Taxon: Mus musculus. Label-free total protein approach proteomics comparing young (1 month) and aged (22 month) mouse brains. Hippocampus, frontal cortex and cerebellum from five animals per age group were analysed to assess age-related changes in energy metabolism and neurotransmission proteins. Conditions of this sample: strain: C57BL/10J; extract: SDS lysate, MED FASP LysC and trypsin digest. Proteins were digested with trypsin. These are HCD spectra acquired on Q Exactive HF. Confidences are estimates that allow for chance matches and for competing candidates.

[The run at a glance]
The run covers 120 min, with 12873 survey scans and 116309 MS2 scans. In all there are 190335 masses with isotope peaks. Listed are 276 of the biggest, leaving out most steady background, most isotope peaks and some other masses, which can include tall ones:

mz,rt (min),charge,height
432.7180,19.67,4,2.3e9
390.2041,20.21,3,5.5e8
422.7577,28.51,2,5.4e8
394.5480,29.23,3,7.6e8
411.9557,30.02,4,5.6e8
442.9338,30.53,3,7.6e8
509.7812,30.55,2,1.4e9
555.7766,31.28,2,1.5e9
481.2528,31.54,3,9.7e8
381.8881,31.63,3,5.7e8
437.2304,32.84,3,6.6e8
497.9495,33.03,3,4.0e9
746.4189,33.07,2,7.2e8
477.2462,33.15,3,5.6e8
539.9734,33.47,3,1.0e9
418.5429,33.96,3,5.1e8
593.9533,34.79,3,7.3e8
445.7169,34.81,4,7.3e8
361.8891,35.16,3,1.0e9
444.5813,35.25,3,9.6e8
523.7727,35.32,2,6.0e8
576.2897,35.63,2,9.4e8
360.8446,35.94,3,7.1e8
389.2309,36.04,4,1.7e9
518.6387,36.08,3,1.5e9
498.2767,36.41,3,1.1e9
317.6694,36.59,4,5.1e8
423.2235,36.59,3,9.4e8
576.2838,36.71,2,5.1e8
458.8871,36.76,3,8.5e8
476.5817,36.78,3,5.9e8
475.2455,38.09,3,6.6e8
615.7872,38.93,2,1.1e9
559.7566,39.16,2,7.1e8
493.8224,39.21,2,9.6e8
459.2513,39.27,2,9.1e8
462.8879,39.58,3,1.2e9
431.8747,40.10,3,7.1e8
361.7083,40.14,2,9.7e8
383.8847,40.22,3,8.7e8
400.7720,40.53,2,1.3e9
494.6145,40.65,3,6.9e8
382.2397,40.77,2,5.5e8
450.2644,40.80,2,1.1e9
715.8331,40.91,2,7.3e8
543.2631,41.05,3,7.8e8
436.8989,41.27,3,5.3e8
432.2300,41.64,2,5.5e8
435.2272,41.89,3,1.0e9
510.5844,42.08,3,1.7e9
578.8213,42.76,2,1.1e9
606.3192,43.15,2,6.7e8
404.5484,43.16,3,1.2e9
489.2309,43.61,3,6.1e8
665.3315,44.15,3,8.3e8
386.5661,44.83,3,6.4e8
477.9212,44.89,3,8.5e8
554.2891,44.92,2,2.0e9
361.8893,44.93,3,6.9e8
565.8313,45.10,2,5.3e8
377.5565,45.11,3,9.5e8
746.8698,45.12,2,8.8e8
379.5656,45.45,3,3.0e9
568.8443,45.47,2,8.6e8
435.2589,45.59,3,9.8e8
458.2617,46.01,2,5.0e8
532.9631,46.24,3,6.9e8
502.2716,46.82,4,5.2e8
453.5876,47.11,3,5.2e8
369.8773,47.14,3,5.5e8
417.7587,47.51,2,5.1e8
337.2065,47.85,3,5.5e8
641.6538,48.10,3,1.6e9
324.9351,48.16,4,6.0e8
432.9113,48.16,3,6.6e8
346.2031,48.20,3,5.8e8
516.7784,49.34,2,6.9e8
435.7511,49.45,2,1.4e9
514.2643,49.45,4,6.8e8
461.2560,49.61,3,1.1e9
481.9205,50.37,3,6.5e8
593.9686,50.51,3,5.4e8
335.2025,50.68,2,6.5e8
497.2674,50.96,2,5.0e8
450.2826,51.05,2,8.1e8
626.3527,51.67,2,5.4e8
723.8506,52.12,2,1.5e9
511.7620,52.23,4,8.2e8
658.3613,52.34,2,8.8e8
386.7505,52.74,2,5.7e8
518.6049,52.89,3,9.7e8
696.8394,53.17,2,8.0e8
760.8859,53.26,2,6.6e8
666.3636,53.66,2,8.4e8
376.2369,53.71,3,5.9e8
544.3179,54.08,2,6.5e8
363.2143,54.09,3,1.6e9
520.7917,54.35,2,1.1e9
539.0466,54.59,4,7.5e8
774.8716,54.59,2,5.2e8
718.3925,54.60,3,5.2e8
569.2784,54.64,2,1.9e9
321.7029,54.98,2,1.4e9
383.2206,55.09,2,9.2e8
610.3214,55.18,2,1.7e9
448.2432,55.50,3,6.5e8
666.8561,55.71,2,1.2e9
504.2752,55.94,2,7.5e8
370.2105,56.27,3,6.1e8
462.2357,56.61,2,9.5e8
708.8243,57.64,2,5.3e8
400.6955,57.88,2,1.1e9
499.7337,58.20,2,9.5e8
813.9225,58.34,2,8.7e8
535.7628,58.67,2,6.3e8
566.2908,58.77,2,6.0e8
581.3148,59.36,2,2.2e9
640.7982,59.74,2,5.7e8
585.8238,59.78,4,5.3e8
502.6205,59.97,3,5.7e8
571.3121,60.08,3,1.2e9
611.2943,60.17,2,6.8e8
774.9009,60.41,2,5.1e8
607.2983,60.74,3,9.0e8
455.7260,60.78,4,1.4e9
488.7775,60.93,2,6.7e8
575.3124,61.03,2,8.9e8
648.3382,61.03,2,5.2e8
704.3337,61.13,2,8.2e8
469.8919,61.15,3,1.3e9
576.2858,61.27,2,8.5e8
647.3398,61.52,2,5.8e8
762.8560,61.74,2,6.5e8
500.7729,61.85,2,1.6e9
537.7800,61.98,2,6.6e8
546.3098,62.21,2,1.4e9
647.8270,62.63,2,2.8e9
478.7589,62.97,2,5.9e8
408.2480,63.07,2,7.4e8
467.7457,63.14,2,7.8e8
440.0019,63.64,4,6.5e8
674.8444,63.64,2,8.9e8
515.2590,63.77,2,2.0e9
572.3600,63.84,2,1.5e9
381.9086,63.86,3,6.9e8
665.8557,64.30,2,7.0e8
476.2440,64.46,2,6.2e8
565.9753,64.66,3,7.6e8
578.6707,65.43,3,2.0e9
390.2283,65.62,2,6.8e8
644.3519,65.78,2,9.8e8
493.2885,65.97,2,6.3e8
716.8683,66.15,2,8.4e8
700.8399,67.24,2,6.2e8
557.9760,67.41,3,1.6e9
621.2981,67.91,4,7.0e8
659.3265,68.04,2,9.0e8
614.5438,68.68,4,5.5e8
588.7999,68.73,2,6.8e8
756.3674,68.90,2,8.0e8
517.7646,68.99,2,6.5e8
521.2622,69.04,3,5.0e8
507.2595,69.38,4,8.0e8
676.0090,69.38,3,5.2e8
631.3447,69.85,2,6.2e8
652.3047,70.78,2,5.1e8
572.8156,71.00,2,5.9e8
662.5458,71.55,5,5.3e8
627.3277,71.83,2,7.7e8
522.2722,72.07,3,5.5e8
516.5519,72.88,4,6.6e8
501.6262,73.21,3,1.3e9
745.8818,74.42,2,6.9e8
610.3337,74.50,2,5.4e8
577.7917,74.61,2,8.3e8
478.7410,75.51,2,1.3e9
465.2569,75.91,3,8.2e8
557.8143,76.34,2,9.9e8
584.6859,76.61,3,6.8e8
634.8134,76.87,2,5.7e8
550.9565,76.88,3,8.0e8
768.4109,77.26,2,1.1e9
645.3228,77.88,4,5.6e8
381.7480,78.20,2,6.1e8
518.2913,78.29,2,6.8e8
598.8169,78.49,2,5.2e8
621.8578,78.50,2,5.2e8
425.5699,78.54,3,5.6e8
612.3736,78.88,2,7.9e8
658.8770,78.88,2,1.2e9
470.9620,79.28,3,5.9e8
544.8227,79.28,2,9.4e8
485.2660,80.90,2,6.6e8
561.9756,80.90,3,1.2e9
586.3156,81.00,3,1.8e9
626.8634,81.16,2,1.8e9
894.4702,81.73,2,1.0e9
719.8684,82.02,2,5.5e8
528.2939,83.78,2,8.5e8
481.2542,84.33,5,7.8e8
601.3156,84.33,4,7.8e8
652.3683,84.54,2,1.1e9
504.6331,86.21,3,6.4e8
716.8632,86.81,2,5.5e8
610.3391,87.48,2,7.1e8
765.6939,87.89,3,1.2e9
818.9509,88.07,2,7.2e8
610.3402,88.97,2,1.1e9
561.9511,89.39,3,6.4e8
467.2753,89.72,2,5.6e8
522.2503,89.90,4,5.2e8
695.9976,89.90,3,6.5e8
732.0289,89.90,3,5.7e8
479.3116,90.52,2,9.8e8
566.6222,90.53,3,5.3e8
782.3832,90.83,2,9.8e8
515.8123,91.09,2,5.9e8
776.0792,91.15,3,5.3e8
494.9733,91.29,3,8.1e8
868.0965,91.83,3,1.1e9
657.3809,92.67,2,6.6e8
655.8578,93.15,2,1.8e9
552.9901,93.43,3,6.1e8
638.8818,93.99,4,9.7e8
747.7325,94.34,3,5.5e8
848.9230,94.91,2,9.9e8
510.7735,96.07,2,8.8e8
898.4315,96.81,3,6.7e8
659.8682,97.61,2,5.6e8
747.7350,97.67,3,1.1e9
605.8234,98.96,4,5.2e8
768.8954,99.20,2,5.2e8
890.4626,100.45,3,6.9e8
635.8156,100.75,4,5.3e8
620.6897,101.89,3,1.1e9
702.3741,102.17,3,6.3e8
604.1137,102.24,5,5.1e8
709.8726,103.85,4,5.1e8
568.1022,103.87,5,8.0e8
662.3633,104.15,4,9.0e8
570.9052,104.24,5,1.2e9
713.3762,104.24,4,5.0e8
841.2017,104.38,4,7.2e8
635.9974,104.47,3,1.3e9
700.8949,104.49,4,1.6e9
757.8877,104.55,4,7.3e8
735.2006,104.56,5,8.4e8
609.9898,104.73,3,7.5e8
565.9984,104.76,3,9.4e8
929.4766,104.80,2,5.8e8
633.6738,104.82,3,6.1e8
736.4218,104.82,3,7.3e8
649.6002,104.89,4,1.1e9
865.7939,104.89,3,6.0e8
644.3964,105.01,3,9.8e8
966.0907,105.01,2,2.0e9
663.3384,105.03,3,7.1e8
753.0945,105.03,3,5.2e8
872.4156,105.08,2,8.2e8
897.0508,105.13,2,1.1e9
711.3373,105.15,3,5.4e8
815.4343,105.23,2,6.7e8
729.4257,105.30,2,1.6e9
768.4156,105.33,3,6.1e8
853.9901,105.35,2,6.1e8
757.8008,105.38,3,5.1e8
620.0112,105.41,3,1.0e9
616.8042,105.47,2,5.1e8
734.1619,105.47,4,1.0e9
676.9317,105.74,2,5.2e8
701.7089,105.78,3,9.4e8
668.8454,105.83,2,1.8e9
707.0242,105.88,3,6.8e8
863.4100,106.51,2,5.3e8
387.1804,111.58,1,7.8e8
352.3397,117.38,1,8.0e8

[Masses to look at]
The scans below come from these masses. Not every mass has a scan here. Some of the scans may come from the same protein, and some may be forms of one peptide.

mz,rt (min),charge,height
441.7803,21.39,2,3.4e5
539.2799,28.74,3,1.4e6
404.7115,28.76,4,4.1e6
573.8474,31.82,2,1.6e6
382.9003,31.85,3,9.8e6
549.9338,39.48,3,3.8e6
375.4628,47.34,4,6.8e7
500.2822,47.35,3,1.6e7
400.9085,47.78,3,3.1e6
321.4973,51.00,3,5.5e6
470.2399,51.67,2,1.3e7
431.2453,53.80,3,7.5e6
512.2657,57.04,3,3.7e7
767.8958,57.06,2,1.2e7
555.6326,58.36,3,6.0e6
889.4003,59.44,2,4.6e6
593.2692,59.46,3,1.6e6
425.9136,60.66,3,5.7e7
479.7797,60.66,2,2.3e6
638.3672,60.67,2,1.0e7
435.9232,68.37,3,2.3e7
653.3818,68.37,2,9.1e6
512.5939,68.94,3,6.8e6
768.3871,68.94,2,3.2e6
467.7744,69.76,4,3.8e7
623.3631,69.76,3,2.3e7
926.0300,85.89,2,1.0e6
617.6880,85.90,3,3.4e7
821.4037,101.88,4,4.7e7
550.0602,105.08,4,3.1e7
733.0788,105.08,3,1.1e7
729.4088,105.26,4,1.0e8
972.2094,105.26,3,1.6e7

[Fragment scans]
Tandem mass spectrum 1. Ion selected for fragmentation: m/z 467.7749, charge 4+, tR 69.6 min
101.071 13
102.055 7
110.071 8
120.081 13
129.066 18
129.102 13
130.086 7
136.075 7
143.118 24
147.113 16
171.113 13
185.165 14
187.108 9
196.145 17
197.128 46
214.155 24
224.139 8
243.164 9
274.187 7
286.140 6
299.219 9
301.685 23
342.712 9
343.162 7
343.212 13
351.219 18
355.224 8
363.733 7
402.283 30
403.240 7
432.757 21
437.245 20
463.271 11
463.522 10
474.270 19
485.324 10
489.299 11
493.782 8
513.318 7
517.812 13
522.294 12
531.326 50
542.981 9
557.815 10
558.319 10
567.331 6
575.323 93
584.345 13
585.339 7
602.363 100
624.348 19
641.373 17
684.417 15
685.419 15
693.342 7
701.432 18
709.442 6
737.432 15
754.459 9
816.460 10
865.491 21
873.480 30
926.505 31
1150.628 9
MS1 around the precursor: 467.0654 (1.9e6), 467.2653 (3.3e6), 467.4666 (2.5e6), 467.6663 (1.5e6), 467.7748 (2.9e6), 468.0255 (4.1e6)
Candidates, best first:
* QISVRGIAGLGDVAEVRK, 99%
Identified fragments: 101.071 a1 | 102.055 imm. E | 129.066 internal AG | 129.102 y1-18 | 130.086 y1-17 | 143.118 internal GI-28 | 147.113 y1 | 171.113 internal GI | 187.108 internal SV | 214.155 a2 | 224.139 b2-18 | 286.140 internal LGD | 301.685 y5^2 | 343.162 internal GLGD | 343.212 internal SVR | 351.219 y6^2 | 402.283 y3 | 432.757 b9-18^2 | 437.245 y8^2 | 463.271 p-18^4 | 463.522 p-17^4 | 489.299 b10-18^2 | 493.782 y9^2 | 513.318 y4-18 | 517.812 b11-18^2 | 522.294 y10^2 | 531.326 y4 | 542.981 y16^3 | 557.815 y11^2 | 558.319 y11^2 iso1 | 567.331 b5-17 | 575.323 b12-18^2 | 585.339 y5-17 | 602.363 y5 | 624.348 b6-17 | 641.373 b6 | 701.432 y6 | 737.432 b7-17 | 754.459 b7 | 816.460 y7 | 865.491 b9-17 | 873.480 y8 | 1150.628 b12-17

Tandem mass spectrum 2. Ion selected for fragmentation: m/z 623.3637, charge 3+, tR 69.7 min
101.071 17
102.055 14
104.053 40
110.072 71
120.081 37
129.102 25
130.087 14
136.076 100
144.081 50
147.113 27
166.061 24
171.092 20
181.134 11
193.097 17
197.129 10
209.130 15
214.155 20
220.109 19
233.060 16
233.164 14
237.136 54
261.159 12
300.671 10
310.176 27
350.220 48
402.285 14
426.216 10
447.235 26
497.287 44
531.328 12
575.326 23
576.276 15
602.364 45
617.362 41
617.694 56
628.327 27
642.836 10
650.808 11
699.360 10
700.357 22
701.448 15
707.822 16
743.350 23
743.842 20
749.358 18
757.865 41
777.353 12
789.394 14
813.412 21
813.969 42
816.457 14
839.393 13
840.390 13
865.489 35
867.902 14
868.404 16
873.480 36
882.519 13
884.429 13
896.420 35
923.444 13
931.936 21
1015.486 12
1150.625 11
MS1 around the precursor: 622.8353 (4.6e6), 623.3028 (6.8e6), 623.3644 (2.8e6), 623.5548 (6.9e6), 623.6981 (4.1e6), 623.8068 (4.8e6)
The same neutral mass as scan 1, in a different charge state and at about the same time. Recurring here: scan 1's y1, y3, y4, y5, y7 and y8.
Candidates, best first:
* QISVRGIAGLGDVAEVRK, 90%
Identified fragments: 101.071 a1 | 102.055 imm. E | 129.102 y1-18 | 130.087 y1-17 | 147.113 y1 | 214.155 a2 | 402.285 y3 | 531.328 y4 | 575.326 b12-18^2 | 602.364 y5 | 617.362 p-18^3 | 617.694 p-17^3 | 813.969 y16^2 | 816.457 y7 | 865.489 b9-17 | 873.480 y8 | 882.519 b9 | 1150.625 b12-17
Another precursor seems to contribute: VHLFMAGGYDDRIPENVEHYK/4 at m/z 623.30, with 237.136 b2 | 310.176 y2 | 350.220 b3 | 447.235 y3 | 497.287 b4 | 576.276 y4 | 628.327 b5 | 789.394 y6 | 813.412 b8 | 1015.486 y8

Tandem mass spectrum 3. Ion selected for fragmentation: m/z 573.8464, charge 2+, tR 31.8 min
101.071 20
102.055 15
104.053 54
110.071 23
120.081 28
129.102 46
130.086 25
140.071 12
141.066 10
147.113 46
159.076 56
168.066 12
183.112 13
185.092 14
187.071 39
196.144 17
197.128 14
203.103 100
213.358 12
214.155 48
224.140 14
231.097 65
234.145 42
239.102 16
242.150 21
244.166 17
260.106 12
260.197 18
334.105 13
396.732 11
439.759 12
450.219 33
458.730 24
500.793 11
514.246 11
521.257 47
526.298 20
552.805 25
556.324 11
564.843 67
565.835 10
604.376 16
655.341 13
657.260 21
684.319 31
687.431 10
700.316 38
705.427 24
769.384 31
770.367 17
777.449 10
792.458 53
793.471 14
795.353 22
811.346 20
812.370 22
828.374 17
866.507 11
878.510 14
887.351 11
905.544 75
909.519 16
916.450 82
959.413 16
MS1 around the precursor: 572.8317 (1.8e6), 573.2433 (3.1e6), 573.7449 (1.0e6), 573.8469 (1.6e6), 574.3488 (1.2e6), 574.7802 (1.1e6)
Candidates, best first:
* QILSTTTVRK, 99%
Identified fragments: 101.071 a1 | 129.102 y1-18 | 130.086 y1-17 | 147.113 y1 | 214.155 a2 | 224.140 b2-18 | 242.150 b2 | 396.732 y7^2 | 500.793 b9^2 | 564.843 p-18^2 | 604.376 y5 | 705.427 y6 | 792.458 y7 | 905.544 y8
Another precursor seems to contribute: DAM[Oxidation]QYASESK/2 at m/z 573.24, with 187.071 b2 | 234.145 y2 | 334.105 b3 | 450.219 y4 | 521.257 y5 | 684.319 y6 | 959.413 y8

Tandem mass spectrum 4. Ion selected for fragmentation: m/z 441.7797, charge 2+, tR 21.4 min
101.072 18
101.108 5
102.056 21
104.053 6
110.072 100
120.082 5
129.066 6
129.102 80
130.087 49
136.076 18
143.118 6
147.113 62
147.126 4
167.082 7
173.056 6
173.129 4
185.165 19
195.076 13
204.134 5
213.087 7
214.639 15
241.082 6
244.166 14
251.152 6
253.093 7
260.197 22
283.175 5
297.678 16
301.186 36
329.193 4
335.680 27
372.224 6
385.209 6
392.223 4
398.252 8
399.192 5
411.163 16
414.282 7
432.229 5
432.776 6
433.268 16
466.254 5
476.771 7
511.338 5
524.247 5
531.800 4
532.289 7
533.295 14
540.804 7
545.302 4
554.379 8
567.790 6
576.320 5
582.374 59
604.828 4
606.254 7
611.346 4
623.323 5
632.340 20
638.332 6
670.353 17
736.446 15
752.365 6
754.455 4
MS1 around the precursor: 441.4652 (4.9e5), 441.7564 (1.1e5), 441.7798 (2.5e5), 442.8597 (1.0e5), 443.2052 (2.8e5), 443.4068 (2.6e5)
Candidates, best first:
* QRILAPGK, 99%
Identified fragments: 101.072 a1 | 101.108 imm. K | 129.102 y1-18 | 130.087 y1-17 | 147.113 y1 | 204.134 y2 | 283.175 b5-17^2 | 301.186 y3 | 372.224 y4 | 398.252 b3 | 432.776 p-18^2 | 433.268 p-17^2 | 511.338 b4 | 554.379 a5 | 582.374 b5 | 736.446 b7

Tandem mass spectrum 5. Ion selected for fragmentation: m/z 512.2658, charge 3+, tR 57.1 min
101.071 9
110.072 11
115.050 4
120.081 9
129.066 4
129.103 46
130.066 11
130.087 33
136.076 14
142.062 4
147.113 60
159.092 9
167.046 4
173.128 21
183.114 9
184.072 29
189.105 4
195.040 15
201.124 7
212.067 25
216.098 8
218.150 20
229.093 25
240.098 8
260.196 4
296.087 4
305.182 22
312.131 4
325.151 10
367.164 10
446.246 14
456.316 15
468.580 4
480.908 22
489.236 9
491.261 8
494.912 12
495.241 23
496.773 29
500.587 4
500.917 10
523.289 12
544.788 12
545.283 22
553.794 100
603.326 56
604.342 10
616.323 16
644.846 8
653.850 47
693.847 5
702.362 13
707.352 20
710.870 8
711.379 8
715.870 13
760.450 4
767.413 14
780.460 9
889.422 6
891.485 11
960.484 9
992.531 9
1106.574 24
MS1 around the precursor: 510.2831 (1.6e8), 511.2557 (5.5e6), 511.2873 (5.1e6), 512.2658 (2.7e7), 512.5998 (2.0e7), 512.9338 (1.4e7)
Candidates, best first:
* NNTVNTMRLWSAK, 99%
Identified fragments: 129.103 y1-18 | 130.087 y1-17 | 147.113 y1 | 159.092 imm. W | 201.124 y2-17 | 212.067 b2-17 | 216.098 internal NT | 218.150 y2 | 229.093 b2 | 305.182 y3 | 312.131 b3-18 | 446.246 y7^2 | 491.261 y4 | 496.773 y8^2 | 544.788 y9-18^2 | 545.283 y9-17^2 | 553.794 y9^2 | 603.326 y10^2 | 604.342 y5 | 644.846 y11-18^2 | 653.850 y11^2 | 702.362 y12-17^2 | 710.870 y12^2 | 760.450 y6 | 891.485 y7 | 992.531 y8 | 1106.574 y9

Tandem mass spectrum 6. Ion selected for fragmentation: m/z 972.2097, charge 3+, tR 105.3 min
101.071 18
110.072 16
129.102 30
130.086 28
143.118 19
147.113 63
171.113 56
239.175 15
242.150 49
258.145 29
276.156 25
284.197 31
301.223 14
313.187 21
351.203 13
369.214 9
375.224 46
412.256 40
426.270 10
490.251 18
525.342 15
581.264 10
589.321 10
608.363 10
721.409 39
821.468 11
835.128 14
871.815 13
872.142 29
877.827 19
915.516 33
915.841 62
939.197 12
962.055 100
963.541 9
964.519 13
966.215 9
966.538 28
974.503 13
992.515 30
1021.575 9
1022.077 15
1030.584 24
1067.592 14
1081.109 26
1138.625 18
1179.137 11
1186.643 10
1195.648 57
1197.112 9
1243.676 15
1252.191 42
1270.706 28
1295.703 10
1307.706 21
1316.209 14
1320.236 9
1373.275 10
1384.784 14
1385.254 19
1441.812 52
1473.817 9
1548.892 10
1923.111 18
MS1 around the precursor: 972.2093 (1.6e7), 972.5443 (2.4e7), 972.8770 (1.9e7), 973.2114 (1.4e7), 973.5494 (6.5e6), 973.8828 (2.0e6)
Candidates, best first:
* VAIQLNDTHPALSIPELMRILVDVEK, 99%
Identified fragments: 101.071 imm. Q | 110.072 imm. H | 129.102 y1-18 | 130.086 y1-17 | 143.118 a2 | 147.113 y1 | 171.113 b2 | 242.150 internal IQ | 258.145 y2-18 | 276.156 y2 | 284.197 b3 | 313.187 internal AIQ | 369.214 internal PALS | 375.224 y3 | 412.256 b4 | 426.270 internal AIQL | 490.251 y4 | 525.342 b5 | 589.321 y5 | 608.363 y10^2 | 721.409 y12^2 | 821.468 y14^2 | 962.055 y17^2 | 964.519 a9 | 966.215 p-18^3 | 966.538 p-17^3 | 974.503 b9-18 | 992.515 b9 | 1021.575 y18-18^2 | 1022.077 y18-17^2 | 1030.584 y18^2 | 1081.109 y19^2 | 1138.625 y20^2 | 1186.643 y21-18^2 | 1195.648 y21^2 | 1243.676 y22-17^2 | 1252.191 y22^2 | 1270.706 b23^2 | 1307.706 y23-17^2 | 1316.209 y23^2 | 1320.236 b24^2 | 1441.812 y12 | 1473.817 b14 | 1923.111 y17

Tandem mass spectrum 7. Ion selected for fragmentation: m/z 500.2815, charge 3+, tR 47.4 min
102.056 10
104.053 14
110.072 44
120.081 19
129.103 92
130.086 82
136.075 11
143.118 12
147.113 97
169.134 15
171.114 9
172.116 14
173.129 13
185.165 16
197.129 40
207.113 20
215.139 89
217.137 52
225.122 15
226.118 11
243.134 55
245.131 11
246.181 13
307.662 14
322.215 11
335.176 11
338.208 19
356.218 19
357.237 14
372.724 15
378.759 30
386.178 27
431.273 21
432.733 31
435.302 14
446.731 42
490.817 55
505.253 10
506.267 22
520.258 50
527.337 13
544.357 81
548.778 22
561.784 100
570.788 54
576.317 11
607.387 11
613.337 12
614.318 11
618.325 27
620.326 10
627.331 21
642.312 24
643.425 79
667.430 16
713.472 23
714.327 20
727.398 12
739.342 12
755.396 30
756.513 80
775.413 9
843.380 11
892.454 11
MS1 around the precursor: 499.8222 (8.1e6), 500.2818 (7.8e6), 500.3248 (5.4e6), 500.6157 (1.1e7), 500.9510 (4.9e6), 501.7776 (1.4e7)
Candidates, best first:
* SFNRHLHFTLVK, 99%
Identified fragments: 110.072 imm. H | 120.081 imm. F | 129.103 y1-18 | 130.086 y1-17 | 147.113 y1 | 207.113 a2 | 246.181 y2 | 372.724 y6^2 | 446.731 b7^2 | 505.253 b4 | 561.784 b9-18^2 | 570.788 b9^2 | 607.387 y5 | 614.318 a5 | 618.325 b10-18^2 | 627.331 b10^2 | 642.312 b5 | 727.398 a6 | 755.396 b6 | 892.454 b7

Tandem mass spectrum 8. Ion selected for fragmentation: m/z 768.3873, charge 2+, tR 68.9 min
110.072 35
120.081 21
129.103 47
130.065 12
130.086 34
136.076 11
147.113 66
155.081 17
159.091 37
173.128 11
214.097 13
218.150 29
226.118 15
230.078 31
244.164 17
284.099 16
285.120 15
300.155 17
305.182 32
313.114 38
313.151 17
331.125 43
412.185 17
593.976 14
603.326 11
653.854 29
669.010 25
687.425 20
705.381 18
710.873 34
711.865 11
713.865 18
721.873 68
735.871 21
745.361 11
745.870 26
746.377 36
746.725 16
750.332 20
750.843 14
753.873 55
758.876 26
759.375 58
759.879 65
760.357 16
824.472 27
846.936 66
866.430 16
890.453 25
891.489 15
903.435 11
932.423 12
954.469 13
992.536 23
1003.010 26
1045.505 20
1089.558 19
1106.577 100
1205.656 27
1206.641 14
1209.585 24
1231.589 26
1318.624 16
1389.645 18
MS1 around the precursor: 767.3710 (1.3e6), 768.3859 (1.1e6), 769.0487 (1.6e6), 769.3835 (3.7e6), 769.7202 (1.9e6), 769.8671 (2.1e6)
Compared with scan 5, the neutral mass is about 0.98 Da heavier. Shared peaks include that scan's y2, y3, y7, y8, y9, y10^2, y11^2 and y12^2. Shifted by that mass: that scan's b2 to 230.078.
Candidates, best first:
* N[Deamidated]NTVNTMRLWSAK, 95%
Identified fragments: 129.103 y1-18 | 130.086 y1-17 | 147.113 y1 | 159.091 imm. W | 218.150 y2 | 230.078 b2 | 305.182 y3 | 313.114 b3-18 | 331.125 b3 | 412.185 b4-18 | 603.326 y10^2 | 653.854 y11^2 | 710.873 y12^2 | 759.375 p-18^2 | 759.879 p-17^2 | 891.489 y7 | 932.423 b8 | 992.536 y8 | 1045.505 b9 | 1089.558 y9-17 | 1106.577 y9 | 1205.656 y10 | 1231.589 b10 | 1318.624 b11 | 1389.645 b12

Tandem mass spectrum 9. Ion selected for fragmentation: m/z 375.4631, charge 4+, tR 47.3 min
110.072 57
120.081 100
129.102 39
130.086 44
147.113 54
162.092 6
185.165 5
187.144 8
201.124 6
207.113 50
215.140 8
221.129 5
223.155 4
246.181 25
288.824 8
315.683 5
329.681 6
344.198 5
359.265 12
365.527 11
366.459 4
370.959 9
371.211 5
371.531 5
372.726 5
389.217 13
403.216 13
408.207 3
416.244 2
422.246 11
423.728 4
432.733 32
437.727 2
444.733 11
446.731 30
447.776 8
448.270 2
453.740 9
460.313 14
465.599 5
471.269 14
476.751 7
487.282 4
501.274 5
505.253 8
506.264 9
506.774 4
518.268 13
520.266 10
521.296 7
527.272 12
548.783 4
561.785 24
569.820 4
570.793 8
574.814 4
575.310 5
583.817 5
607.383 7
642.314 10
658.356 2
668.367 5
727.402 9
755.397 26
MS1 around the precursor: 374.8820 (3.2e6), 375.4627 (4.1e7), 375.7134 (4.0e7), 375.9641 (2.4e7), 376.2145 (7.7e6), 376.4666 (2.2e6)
Same neutral mass as scan 7, at another charge and at about the same time. Recurring here: scan 7's b5, b6, b7^2, b9^2, y1, y2, y5 and y6^2.
Candidates, best first:
* SFNRHLHFTLVK, 99%
Identified fragments: 110.072 imm. H | 120.081 imm. F | 129.102 y1-18 | 130.086 y1-17 | 147.113 y1 | 187.144 internal TL-28 | 207.113 a2 | 215.140 internal TL | 246.181 y2 | 359.265 y3 | 370.959 p-18^4 | 371.211 p-18^4 iso1 | 372.726 y6^2 | 422.246 y10^3 | 437.727 b7-18^2 | 446.731 b7^2 | 460.313 y4 | 471.269 y11^3 | 505.253 b4 | 520.266 b8^2 | 521.296 internal NRHL | 561.785 b9-18^2 | 570.793 b9^2 | 607.383 y5 | 642.314 b5 | 727.402 a6 | 755.397 b6

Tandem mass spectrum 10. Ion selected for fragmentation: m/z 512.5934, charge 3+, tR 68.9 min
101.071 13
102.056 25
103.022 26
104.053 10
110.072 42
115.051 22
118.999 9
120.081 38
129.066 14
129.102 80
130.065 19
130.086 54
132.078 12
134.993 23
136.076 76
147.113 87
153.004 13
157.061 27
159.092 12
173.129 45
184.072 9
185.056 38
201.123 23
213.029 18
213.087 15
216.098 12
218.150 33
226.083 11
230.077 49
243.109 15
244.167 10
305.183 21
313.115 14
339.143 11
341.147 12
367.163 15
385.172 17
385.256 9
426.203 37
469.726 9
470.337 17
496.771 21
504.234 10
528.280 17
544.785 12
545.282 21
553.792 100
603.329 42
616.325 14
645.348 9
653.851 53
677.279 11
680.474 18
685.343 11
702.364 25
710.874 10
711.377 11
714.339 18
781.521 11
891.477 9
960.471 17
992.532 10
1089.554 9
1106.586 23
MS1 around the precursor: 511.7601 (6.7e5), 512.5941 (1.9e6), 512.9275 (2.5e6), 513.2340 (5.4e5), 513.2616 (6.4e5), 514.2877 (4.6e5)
The same neutral mass as scan 8, in a different charge state and at about the same time. Shared peaks include that scan's y1, y2, y3, y8, y9, y10^2, y11^2 and y12^2.
Candidates, best first:
* N[Deamidated]NTVNTMRLWSAK, 55%
* NN[Deamidated]TVNTMRLWSAK, 40%
The peaks do not settle the modification site.
Identified fragments, assuming the first: 104.053 imm. M | 129.102 y1-18 | 130.086 y1-17 | 147.113 y1 | 159.092 imm. W | 201.123 y2-17 | 216.098 internal NT | 218.150 y2 | 230.077 b2 | 305.183 y3 | 313.115 b3-18 | 496.771 y8^2 | 544.785 y9-18^2 | 545.282 y9-17^2 | 553.792 y9^2 | 603.329 y10^2 | 653.851 y11^2 | 702.364 y12-17^2 | 710.874 y12^2 | 711.377 y12^2 iso1 | 992.532 y8 | 1089.554 y9-17 | 1106.586 y9

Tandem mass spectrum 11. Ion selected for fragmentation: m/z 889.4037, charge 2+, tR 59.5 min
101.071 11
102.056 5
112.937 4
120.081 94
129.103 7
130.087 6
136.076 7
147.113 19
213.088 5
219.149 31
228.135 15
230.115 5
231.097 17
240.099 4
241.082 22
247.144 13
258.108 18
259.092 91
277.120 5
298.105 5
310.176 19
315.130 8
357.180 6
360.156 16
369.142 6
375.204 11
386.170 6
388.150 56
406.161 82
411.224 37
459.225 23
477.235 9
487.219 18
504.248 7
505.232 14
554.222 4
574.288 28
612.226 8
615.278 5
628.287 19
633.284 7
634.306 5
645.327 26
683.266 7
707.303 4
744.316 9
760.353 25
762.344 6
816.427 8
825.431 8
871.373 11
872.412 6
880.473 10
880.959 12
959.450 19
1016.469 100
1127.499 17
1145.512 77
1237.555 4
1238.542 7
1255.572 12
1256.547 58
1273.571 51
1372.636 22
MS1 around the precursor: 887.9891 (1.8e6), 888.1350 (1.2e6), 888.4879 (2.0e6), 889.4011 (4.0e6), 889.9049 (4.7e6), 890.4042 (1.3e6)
Candidates, best first:
* EEFVQEGAQDAYTYK, 99%
Identified fragments: 101.071 imm. Q | 102.056 a1 | 120.081 imm. F | 129.103 y1-18 | 130.087 y1-17 | 136.076 imm. Y | 147.113 y1 | 219.149 internal FV-28 | 228.135 internal VQ | 230.115 internal QE-28 | 231.097 a2 | 240.099 internal QE-18 | 241.082 b2-18 | 247.144 internal FV | 258.108 internal QE | 259.092 b2 | 277.120 internal EF | 310.176 y2 | 315.130 internal QEG | 357.180 internal VQE | 375.204 internal FVQ | 386.170 internal QEGA | 388.150 b3-18 | 406.161 b3 | 411.224 y3 | 477.235 a4 | 487.219 b4-18 | 504.248 internal EFVQ | 505.232 b4 | 574.288 y4 | 615.278 b5-18 | 633.284 b5 | 645.327 y5 | 744.316 b6-18 | 760.353 y6 | 959.450 y8 | 1016.469 y9 | 1127.499 y10-18 | 1145.512 y10 | 1256.547 y11-17 | 1273.571 y11 | 1372.636 y12

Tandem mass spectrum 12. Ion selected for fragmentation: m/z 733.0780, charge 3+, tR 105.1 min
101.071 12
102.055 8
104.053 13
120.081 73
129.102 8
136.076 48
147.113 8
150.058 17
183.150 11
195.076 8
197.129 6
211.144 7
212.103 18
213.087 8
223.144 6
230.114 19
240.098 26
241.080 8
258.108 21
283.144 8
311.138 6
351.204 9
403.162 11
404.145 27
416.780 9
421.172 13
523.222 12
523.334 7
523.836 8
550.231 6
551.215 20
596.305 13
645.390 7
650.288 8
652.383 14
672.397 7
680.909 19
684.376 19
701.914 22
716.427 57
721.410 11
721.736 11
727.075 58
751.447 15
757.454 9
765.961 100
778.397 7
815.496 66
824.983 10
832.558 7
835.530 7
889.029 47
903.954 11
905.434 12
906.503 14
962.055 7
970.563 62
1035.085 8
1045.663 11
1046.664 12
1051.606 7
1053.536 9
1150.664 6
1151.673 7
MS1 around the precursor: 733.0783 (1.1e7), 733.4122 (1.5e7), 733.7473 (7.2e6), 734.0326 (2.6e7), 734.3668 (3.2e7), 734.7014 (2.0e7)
Candidates, best first:
* QEYFVVAATLQDIIRRFK, 99%
Identified fragments: 101.071 a1 | 102.055 imm. E | 120.081 imm. F | 129.102 y1-18 | 136.076 imm. Y | 147.113 y1 | 230.114 a2 | 240.098 b2-18 | 241.080 b2-17 | 258.108 b2 | 283.144 internal YF-28 | 311.138 internal YF | 403.162 b3-18 | 404.145 b3-17 | 416.780 y6^2 | 421.172 b3 | 550.231 b4-18 | 551.215 b4-17 | 645.390 y10^2 | 650.288 b5-17 | 672.397 y11-17^2 | 680.909 y11^2 | 716.427 y12^2 | 727.075 p-18^3 | 757.454 y13-17^2 | 765.961 y13^2 | 815.496 y14^2 | 832.558 y6 | 889.029 y15^2 | 962.055 y16-17^2 | 970.563 y16^2 | 1035.085 y17^2

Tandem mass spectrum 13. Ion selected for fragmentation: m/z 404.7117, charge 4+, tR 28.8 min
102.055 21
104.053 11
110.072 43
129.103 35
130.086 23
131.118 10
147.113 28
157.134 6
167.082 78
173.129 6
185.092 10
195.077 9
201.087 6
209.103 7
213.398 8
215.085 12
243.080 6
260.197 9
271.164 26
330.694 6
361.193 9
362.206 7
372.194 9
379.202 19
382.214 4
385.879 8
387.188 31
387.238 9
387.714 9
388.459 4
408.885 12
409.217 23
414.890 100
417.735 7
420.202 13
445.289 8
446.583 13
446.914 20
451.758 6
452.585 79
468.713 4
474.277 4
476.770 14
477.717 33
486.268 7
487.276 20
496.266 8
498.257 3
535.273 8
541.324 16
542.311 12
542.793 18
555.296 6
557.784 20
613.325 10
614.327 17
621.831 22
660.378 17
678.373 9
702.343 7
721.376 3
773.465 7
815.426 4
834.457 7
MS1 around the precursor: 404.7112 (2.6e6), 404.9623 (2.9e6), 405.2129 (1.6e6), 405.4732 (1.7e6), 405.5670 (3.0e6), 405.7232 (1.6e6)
Candidates, best first:
* EMLSRLESEHRTK, 99%
Identified fragments: 102.055 a1 | 104.053 imm. M | 110.072 imm. H | 129.103 y1-18 | 130.086 y1-17 | 147.113 y1 | 243.080 b2-18 | 271.164 y4^2 | 379.202 y6^2 | 385.879 y9^3 | 387.238 y3-17 | 414.890 y10^3 | 452.585 y11^3 | 486.268 internal SRLE | 496.266 y12^3 | 541.324 y4 | 621.831 y10^2 | 678.373 y11^2

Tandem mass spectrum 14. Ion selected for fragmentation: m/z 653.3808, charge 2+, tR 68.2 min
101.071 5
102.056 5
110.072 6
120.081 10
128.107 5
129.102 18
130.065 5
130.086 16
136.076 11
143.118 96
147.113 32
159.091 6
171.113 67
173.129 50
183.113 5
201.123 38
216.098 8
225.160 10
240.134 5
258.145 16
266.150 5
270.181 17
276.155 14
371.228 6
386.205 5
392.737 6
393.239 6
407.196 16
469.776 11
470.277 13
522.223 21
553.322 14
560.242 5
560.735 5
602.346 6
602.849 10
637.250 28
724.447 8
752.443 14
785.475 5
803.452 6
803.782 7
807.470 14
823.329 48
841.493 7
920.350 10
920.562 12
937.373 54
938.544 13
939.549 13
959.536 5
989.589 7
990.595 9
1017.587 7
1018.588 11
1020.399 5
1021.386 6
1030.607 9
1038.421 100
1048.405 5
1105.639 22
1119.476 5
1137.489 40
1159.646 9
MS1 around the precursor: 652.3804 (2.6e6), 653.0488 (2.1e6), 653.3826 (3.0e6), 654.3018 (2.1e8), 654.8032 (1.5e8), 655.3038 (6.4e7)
Candidates, best first:
* SLGQIYRVLEK, 99%
Identified fragments: 101.071 imm. Q | 102.056 imm. E | 129.102 y1-18 | 130.086 y1-17 | 136.076 imm. Y | 147.113 y1 | 173.129 a2 | 183.113 b2-18 | 201.123 b2 | 240.134 b3-18 | 258.145 b3 | 276.155 y2 | 371.228 y3-18 | 386.205 b4 | 553.322 y9^2 | 807.470 y6 | 920.562 y7 | 1030.607 b9 | 1105.639 y9 | 1159.646 b10

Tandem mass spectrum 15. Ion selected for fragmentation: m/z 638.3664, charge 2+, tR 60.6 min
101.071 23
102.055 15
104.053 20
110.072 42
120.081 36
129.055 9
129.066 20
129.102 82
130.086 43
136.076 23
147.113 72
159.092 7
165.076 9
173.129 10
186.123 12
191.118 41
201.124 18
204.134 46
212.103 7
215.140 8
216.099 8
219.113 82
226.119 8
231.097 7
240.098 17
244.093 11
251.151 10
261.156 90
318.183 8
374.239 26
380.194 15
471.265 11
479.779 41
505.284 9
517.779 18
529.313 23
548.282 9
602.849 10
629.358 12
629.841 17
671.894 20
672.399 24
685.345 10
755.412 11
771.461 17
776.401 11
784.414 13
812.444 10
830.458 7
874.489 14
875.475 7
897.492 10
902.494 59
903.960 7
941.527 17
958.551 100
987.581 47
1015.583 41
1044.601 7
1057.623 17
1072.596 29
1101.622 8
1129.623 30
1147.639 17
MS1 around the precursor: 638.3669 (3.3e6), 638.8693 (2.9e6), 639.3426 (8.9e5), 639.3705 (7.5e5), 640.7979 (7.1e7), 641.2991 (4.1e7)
Candidates, best first:
* AFVPRTVMIGGK, 99%
Identified fragments: 104.053 imm. M | 120.081 imm. F | 129.102 y1-18 | 130.086 y1-17 | 147.113 y1 | 173.129 internal TV-28 | 186.123 y2-18 | 191.118 a2 | 201.124 internal TV | 204.134 y2 | 219.113 b2 | 261.156 y3 | 318.183 b3 | 374.239 y4 | 471.265 y9-17^2 | 479.779 y9^2 | 505.284 y5 | 529.313 y10^2 | 602.849 y11^2 | 629.358 p-18^2 | 771.461 b7 | 902.494 b8 | 941.527 y9-17 | 958.551 y9 | 987.581 a9 | 1015.583 b9 | 1044.601 a10 | 1057.623 y10 | 1072.596 b10 | 1101.622 a11 | 1129.623 b11

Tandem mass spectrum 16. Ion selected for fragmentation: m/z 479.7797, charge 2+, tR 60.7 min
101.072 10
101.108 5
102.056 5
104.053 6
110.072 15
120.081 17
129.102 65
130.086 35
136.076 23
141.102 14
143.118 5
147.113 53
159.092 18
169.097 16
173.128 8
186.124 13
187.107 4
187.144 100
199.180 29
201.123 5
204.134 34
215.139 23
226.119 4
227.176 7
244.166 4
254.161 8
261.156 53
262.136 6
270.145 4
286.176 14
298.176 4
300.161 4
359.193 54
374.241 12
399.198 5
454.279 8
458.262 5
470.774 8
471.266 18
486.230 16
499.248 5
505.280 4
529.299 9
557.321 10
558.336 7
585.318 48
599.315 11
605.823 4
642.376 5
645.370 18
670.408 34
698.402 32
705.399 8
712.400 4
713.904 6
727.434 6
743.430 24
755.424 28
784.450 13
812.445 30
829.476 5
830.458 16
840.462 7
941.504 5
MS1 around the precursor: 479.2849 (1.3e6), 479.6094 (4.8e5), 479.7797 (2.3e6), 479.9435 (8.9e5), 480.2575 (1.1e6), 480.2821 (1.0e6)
Against scan 15, this peptide measures about 317.17 Da lighter. Shared peaks include that scan's y1, y2, y3, y4 and y5. Shifted by that mass: scan 15's b7 to 454.279 (b4 here), b8 to 585.318 (b5 here), b9 to 698.402 (b6 here), b10 to 755.424 (b7 here), b11 to 812.445 (b8 here).
Candidates, best first:
* PRTVMIGGK, 99%
Identified fragments: 101.108 imm. K | 104.053 imm. M | 129.102 y1-18 | 130.086 y1-17 | 147.113 y1 | 186.124 y2-18 | 187.107 y2-17 | 204.134 y2 | 254.161 b2 | 261.156 y3 | 374.241 y4 | 454.279 b4 | 470.774 p-18^2 | 471.266 p-17^2 | 505.280 y5 | 557.321 a5 | 585.318 b5 | 670.408 a6 | 698.402 b6 | 705.399 y7 | 727.434 a7 | 755.424 b7 | 784.450 a8 | 812.445 b8

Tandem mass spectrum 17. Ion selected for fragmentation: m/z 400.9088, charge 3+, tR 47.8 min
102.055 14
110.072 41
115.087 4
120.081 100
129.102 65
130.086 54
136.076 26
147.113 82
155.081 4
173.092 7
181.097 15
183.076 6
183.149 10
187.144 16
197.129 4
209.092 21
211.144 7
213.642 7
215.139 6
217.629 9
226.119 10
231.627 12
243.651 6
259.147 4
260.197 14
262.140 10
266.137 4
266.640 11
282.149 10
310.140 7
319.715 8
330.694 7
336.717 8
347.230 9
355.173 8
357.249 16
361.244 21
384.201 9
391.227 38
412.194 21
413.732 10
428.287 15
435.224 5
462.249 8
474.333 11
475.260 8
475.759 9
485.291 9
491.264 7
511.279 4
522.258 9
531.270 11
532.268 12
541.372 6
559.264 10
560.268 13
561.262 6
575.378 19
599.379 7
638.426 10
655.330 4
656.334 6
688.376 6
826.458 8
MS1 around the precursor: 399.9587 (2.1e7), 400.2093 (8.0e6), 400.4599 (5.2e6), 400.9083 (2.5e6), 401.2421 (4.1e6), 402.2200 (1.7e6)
Candidates, best first:
* PQVHTPIAPIK, 99%
Identified fragments: 110.072 imm. H | 129.102 y1-18 | 130.086 y1-17 | 147.113 y1 | 209.092 b2-17 | 226.119 b2 | 231.627 b4^2 | 260.197 y2 | 282.149 b5^2 | 319.715 y6^2 | 357.249 y3 | 413.732 b8-18^2 | 428.287 y4 | 462.249 b4 | 541.372 y5 | 638.426 y6 | 826.458 b8-18

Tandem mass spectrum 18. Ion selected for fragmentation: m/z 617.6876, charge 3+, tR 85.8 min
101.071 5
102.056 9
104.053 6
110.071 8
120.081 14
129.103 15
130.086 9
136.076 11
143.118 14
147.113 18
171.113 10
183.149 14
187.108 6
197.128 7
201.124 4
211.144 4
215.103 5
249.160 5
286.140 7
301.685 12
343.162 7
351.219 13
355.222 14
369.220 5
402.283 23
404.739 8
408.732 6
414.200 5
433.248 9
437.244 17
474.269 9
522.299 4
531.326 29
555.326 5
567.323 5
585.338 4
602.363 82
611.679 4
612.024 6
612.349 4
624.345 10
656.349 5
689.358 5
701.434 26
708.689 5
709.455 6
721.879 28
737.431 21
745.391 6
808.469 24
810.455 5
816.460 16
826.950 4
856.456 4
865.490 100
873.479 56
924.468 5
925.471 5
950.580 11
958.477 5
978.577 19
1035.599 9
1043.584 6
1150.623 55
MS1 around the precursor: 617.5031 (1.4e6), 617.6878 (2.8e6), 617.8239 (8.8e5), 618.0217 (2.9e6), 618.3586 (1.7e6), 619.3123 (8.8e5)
Against scan 2, the neutral mass is about 17.03 Da lighter. Shared peaks include scan 2's y1, y3, y4, y5, y7 and y8. Moved by the same mass: that scan's b9 to 865.490.
Candidates, best first:
* [Gln->pyro-Glu]-QISVRGIAGLGDVAEVRK, 99%
Identified fragments: 101.071 imm. Q | 102.056 imm. E | 129.103 y1-18 | 130.086 y1-17 | 143.118 internal GI-28 | 147.113 y1 | 171.113 internal GI | 187.108 internal SV | 197.128 a2 | 201.124 internal IS | 215.103 internal DV | 286.140 internal LGD | 301.685 y5^2 | 343.162 internal GLGD | 351.219 y6^2 | 369.220 b7^2 | 402.283 y3 | 404.739 b8^2 | 408.732 y7^2 | 433.248 b9^2 | 437.244 y8^2 | 522.299 y10^2 | 531.326 y4 | 567.323 b5 | 585.338 y5-17 | 602.363 y5 | 611.679 p-18^3 | 624.345 b6 | 701.434 y6 | 737.431 b7 | 808.469 b8 | 816.460 y7 | 856.456 y8-17 | 865.490 b9 | 873.479 y8 | 950.580 a10 | 978.577 b10 | 1035.599 b11 | 1043.584 y10 | 1150.623 b12

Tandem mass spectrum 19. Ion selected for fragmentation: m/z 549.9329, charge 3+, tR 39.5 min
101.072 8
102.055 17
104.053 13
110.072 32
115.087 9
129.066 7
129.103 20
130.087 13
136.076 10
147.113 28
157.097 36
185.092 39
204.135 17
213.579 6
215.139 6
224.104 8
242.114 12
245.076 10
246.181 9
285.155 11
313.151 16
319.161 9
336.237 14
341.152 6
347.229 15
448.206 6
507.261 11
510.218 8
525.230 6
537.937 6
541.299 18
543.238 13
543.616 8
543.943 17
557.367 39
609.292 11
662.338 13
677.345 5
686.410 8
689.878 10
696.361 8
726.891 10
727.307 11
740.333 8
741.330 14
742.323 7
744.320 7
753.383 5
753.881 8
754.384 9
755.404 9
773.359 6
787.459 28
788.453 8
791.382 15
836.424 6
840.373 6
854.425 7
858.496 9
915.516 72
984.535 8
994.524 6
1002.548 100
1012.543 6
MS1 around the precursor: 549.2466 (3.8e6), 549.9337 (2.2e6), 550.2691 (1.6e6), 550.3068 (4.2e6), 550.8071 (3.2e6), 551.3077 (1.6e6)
Candidates, best first:
* QDNRETIELTEDGK, 99%
Identified fragments: 101.072 a1 | 102.055 imm. E | 129.103 y1-18 | 130.087 y1-17 | 147.113 y1 | 204.135 y2 | 319.161 y3 | 448.206 y4 | 662.338 y6 | 727.307 b6-17 | 744.320 b6 | 773.359 y7-18 | 791.382 y7 | 840.373 b7-17

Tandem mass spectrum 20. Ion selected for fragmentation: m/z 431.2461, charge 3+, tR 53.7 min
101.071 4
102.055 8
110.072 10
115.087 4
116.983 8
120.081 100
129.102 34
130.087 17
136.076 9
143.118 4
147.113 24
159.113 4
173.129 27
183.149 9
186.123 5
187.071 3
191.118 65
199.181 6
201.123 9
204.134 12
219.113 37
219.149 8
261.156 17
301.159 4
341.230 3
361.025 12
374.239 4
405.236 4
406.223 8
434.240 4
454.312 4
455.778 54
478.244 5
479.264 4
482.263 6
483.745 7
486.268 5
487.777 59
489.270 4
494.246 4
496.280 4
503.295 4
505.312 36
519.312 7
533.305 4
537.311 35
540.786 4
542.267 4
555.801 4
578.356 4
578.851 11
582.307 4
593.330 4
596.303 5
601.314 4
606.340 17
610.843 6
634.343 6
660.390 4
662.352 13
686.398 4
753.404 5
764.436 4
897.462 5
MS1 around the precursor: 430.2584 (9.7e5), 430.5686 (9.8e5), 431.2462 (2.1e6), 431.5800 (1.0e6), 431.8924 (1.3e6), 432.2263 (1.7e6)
Compared with scan 15, the neutral mass is about 16.00 Da heavier. Recurring here: scan 15's b2, y1, y2, y3 and y4. Moved by the same mass, divided by the ion's charge: scan 15's y9^2 to 487.777, y10^2 to 537.311, y11^2 to 610.843.
Candidates, best first:
* AFVPRTVM[Oxidation]IGGK, 99%
Identified fragments: 120.081 imm. F | 129.102 y1-18 | 130.087 y1-17 | 147.113 y1 | 173.129 internal TV-28 | 186.123 y2-18 | 191.118 a2 | 201.123 internal TV | 204.134 y2 | 219.113 b2 | 261.156 y3 | 374.239 y4 | 455.778 y9-64^2 | 479.264 y9-17^2 | 487.777 y9^2 | 505.312 y10-64^2 | 537.311 y10^2 | 601.314 internal PRTVM[Oxidation] | 610.843 y11^2

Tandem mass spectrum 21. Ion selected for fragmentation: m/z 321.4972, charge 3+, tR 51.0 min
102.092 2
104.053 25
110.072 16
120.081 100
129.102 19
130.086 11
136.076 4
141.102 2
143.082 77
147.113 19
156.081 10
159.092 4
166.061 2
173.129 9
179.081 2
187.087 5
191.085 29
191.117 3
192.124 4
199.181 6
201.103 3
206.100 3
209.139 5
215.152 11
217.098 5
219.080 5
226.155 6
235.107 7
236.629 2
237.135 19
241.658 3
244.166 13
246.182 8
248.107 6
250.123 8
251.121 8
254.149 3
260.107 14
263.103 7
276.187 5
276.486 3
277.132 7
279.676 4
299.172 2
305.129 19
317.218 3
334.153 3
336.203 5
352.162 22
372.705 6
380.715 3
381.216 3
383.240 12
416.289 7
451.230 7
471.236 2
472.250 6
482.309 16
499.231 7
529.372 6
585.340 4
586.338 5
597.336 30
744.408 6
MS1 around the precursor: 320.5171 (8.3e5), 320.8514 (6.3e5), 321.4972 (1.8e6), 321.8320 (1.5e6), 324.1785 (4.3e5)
Candidates, best first:
* SMFDVHVK, 99%
Identified fragments: 104.053 imm. M | 110.072 imm. H | 120.081 imm. F | 129.102 y1-18 | 130.086 y1-17 | 147.113 y1 | 191.085 a2 | 192.124 y3^2 | 209.139 internal VH-28 | 219.080 b2 | 235.107 internal FD-28 | 237.135 internal VH | 241.658 y4^2 | 246.182 y2 | 263.103 internal FD | 299.172 y5^2 | 336.203 internal VHV | 352.162 internal DVH | 372.705 y6^2 | 383.240 y3 | 451.230 internal DVHV | 482.309 y4 | 499.231 internal FDVH | 597.336 y5 | 744.408 y6

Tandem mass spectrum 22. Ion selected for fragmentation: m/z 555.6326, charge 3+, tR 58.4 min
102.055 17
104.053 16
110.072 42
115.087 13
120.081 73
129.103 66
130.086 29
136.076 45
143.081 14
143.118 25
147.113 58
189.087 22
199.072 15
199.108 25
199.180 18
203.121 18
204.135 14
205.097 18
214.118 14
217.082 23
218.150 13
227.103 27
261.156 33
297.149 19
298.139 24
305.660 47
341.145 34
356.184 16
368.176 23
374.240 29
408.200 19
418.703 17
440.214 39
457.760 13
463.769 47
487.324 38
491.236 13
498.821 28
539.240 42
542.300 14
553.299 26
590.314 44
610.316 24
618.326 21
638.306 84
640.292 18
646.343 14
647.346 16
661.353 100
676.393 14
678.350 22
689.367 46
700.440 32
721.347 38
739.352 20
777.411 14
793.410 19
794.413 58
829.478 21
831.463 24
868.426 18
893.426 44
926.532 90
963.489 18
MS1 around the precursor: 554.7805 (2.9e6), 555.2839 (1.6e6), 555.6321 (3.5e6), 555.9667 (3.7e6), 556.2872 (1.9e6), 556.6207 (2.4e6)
Candidates, best first:
* MVHGNVTPENVILNK, 99%
Identified fragments: 102.055 imm. E | 104.053 imm. M | 110.072 imm. H | 129.103 y1-18 | 130.086 y1-17 | 147.113 y1 | 203.121 a2 | 261.156 y2 | 341.145 internal PEN | 368.176 b3 | 374.240 y3 | 408.200 internal VHGN | 440.214 internal PENV | 463.769 y8^2 | 487.324 y4 | 539.240 b5 | 553.299 internal PENVI | 610.316 a6 | 638.306 b6 | 700.440 y6 | 721.347 b7-18 | 739.352 b7 | 829.478 y7 | 926.532 y8

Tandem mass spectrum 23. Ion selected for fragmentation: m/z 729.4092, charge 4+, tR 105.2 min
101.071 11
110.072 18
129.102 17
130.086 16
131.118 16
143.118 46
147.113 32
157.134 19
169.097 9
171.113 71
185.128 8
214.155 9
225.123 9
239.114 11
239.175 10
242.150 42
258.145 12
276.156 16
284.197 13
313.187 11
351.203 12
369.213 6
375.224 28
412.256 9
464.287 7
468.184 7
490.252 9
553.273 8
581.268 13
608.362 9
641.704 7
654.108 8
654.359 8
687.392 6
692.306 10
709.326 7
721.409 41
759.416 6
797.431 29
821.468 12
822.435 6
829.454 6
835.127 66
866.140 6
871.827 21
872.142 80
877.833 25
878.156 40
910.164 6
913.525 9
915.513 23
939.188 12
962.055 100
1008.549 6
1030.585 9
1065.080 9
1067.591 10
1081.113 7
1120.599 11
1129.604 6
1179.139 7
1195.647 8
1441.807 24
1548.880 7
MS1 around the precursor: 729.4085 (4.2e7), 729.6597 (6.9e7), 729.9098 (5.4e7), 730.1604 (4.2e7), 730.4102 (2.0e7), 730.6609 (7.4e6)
Same neutral mass as scan 6, in a different charge state and at about the same time. Recurring here: scan 6's y10^2, y12, y12^2, y14^2, y17^2, y18^2, y19^2 and y21^2.
Candidates, best first:
* VAIQLNDTHPALSIPELMRILVDVEK, 99%
Identified fragments: 101.071 imm. Q | 110.072 imm. H | 129.102 y1-18 | 130.086 y1-17 | 143.118 a2 | 147.113 y1 | 157.134 internal AI-28 | 169.097 internal PA | 171.113 b2 | 185.128 internal AI | 214.155 internal IQ-28 | 239.114 internal TH | 242.150 internal IQ | 258.145 y2-18 | 276.156 y2 | 284.197 b3 | 313.187 internal AIQ | 369.213 internal PALS | 375.224 y3 | 412.256 b4 | 468.184 internal NDTH | 490.252 y4 | 608.362 y10^2 | 641.704 y17^3 | 687.392 y18^3 | 721.409 y12^2 | 759.416 y20^3 | 797.431 y21^3 | 821.468 y14^2 | 835.127 y22^3 | 913.525 y16^2 | 915.513 y24^3 | 939.188 y25^3 | 962.055 y17^2 | 1030.585 y18^2 | 1081.113 y19^2 | 1195.647 y21^2 | 1441.807 y12

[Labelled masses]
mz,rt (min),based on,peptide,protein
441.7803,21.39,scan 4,QRILAPGK,Slc17a6
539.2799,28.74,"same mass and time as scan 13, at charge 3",EMLSRLESEHRTK,Scyl2
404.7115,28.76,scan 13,EMLSRLESEHRTK,Scyl2
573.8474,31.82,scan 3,QILSTTTVRK,Slc17a6
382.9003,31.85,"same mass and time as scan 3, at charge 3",QILSTTTVRK,Slc17a6
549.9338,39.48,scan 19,QDNRETIELTEDGK,Slc17a6
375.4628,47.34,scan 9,SFNRHLHFTLVK,Pygb
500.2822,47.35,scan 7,SFNRHLHFTLVK,Pygb
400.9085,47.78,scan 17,PQVHTPIAPIK,Scyl2
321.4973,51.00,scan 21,SMFDVHVK,Pygb (or a close relative)
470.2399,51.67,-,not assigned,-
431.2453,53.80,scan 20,AFVPRTVM[Oxidation]IGGK,Pygb
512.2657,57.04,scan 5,NNTVNTMRLWSAK,Pygb
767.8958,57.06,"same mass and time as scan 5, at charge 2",NNTVNTMRLWSAK,Pygb
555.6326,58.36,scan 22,MVHGNVTPENVILNK,Scyl2
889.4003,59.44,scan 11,EEFVQEGAQDAYTYK,Slc17a6
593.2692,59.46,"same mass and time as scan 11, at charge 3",EEFVQEGAQDAYTYK,Slc17a6
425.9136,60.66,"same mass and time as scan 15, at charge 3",AFVPRTVMIGGK,Pygb
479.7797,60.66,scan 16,PRTVMIGGK,Pygb
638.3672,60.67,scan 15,AFVPRTVMIGGK,Pygb
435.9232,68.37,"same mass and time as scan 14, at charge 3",SLGQIYRVLEK,Slc17a6
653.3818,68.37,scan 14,SLGQIYRVLEK,Slc17a6
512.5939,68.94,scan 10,N[Deamidated]NTVNTMRLWSAK (site uncertain),Pygb
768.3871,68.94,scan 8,N[Deamidated]NTVNTMRLWSAK,Pygb
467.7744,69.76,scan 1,QISVRGIAGLGDVAEVRK,Pygb
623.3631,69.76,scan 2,QISVRGIAGLGDVAEVRK,Pygb
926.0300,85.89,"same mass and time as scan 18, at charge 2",[Gln->pyro-Glu]-QISVRGIAGLGDVAEVRK,Pygb
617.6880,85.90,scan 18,[Gln->pyro-Glu]-QISVRGIAGLGDVAEVRK,Pygb
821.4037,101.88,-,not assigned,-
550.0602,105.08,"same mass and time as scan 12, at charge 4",QEYFVVAATLQDIIRRFK,Pygb (or a close relative)
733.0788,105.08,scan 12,QEYFVVAATLQDIIRRFK,Pygb (or a close relative)
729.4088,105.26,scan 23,VAIQLNDTHPALSIPELMRILVDVEK,Pygb
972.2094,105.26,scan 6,VAIQLNDTHPALSIPELMRILVDVEK,Pygb

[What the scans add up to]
- Scans 1, 2, 5, 6, 7, 8, 9, 10, 12, 15, 16, 18, 20, 21 and 23: 8 peptides of Glycogen phosphorylase, brain form (Pygb, Q8CI94). These scans cover residues 13-42, 236-248, 296-313, 334-359, 562-569 and 598-609 of its 843 residues. 2 of the peptides could also come from a close relative.
- Scans 3, 4, 11, 14 and 19: 5 peptides of Vesicular glutamate transporter 2 (Slc17a6, Q8BLE7). These scans cover residues 6-13, 23-33, 35-48, 377-386 and 562-576 of its 582 residues.
- Scans 13, 17 and 22: 3 peptides of SCY1-like protein 2 (Scyl2, Q8CFE4). These scans cover residues 174-188, 597-609 and 704-714 of its 930 residues.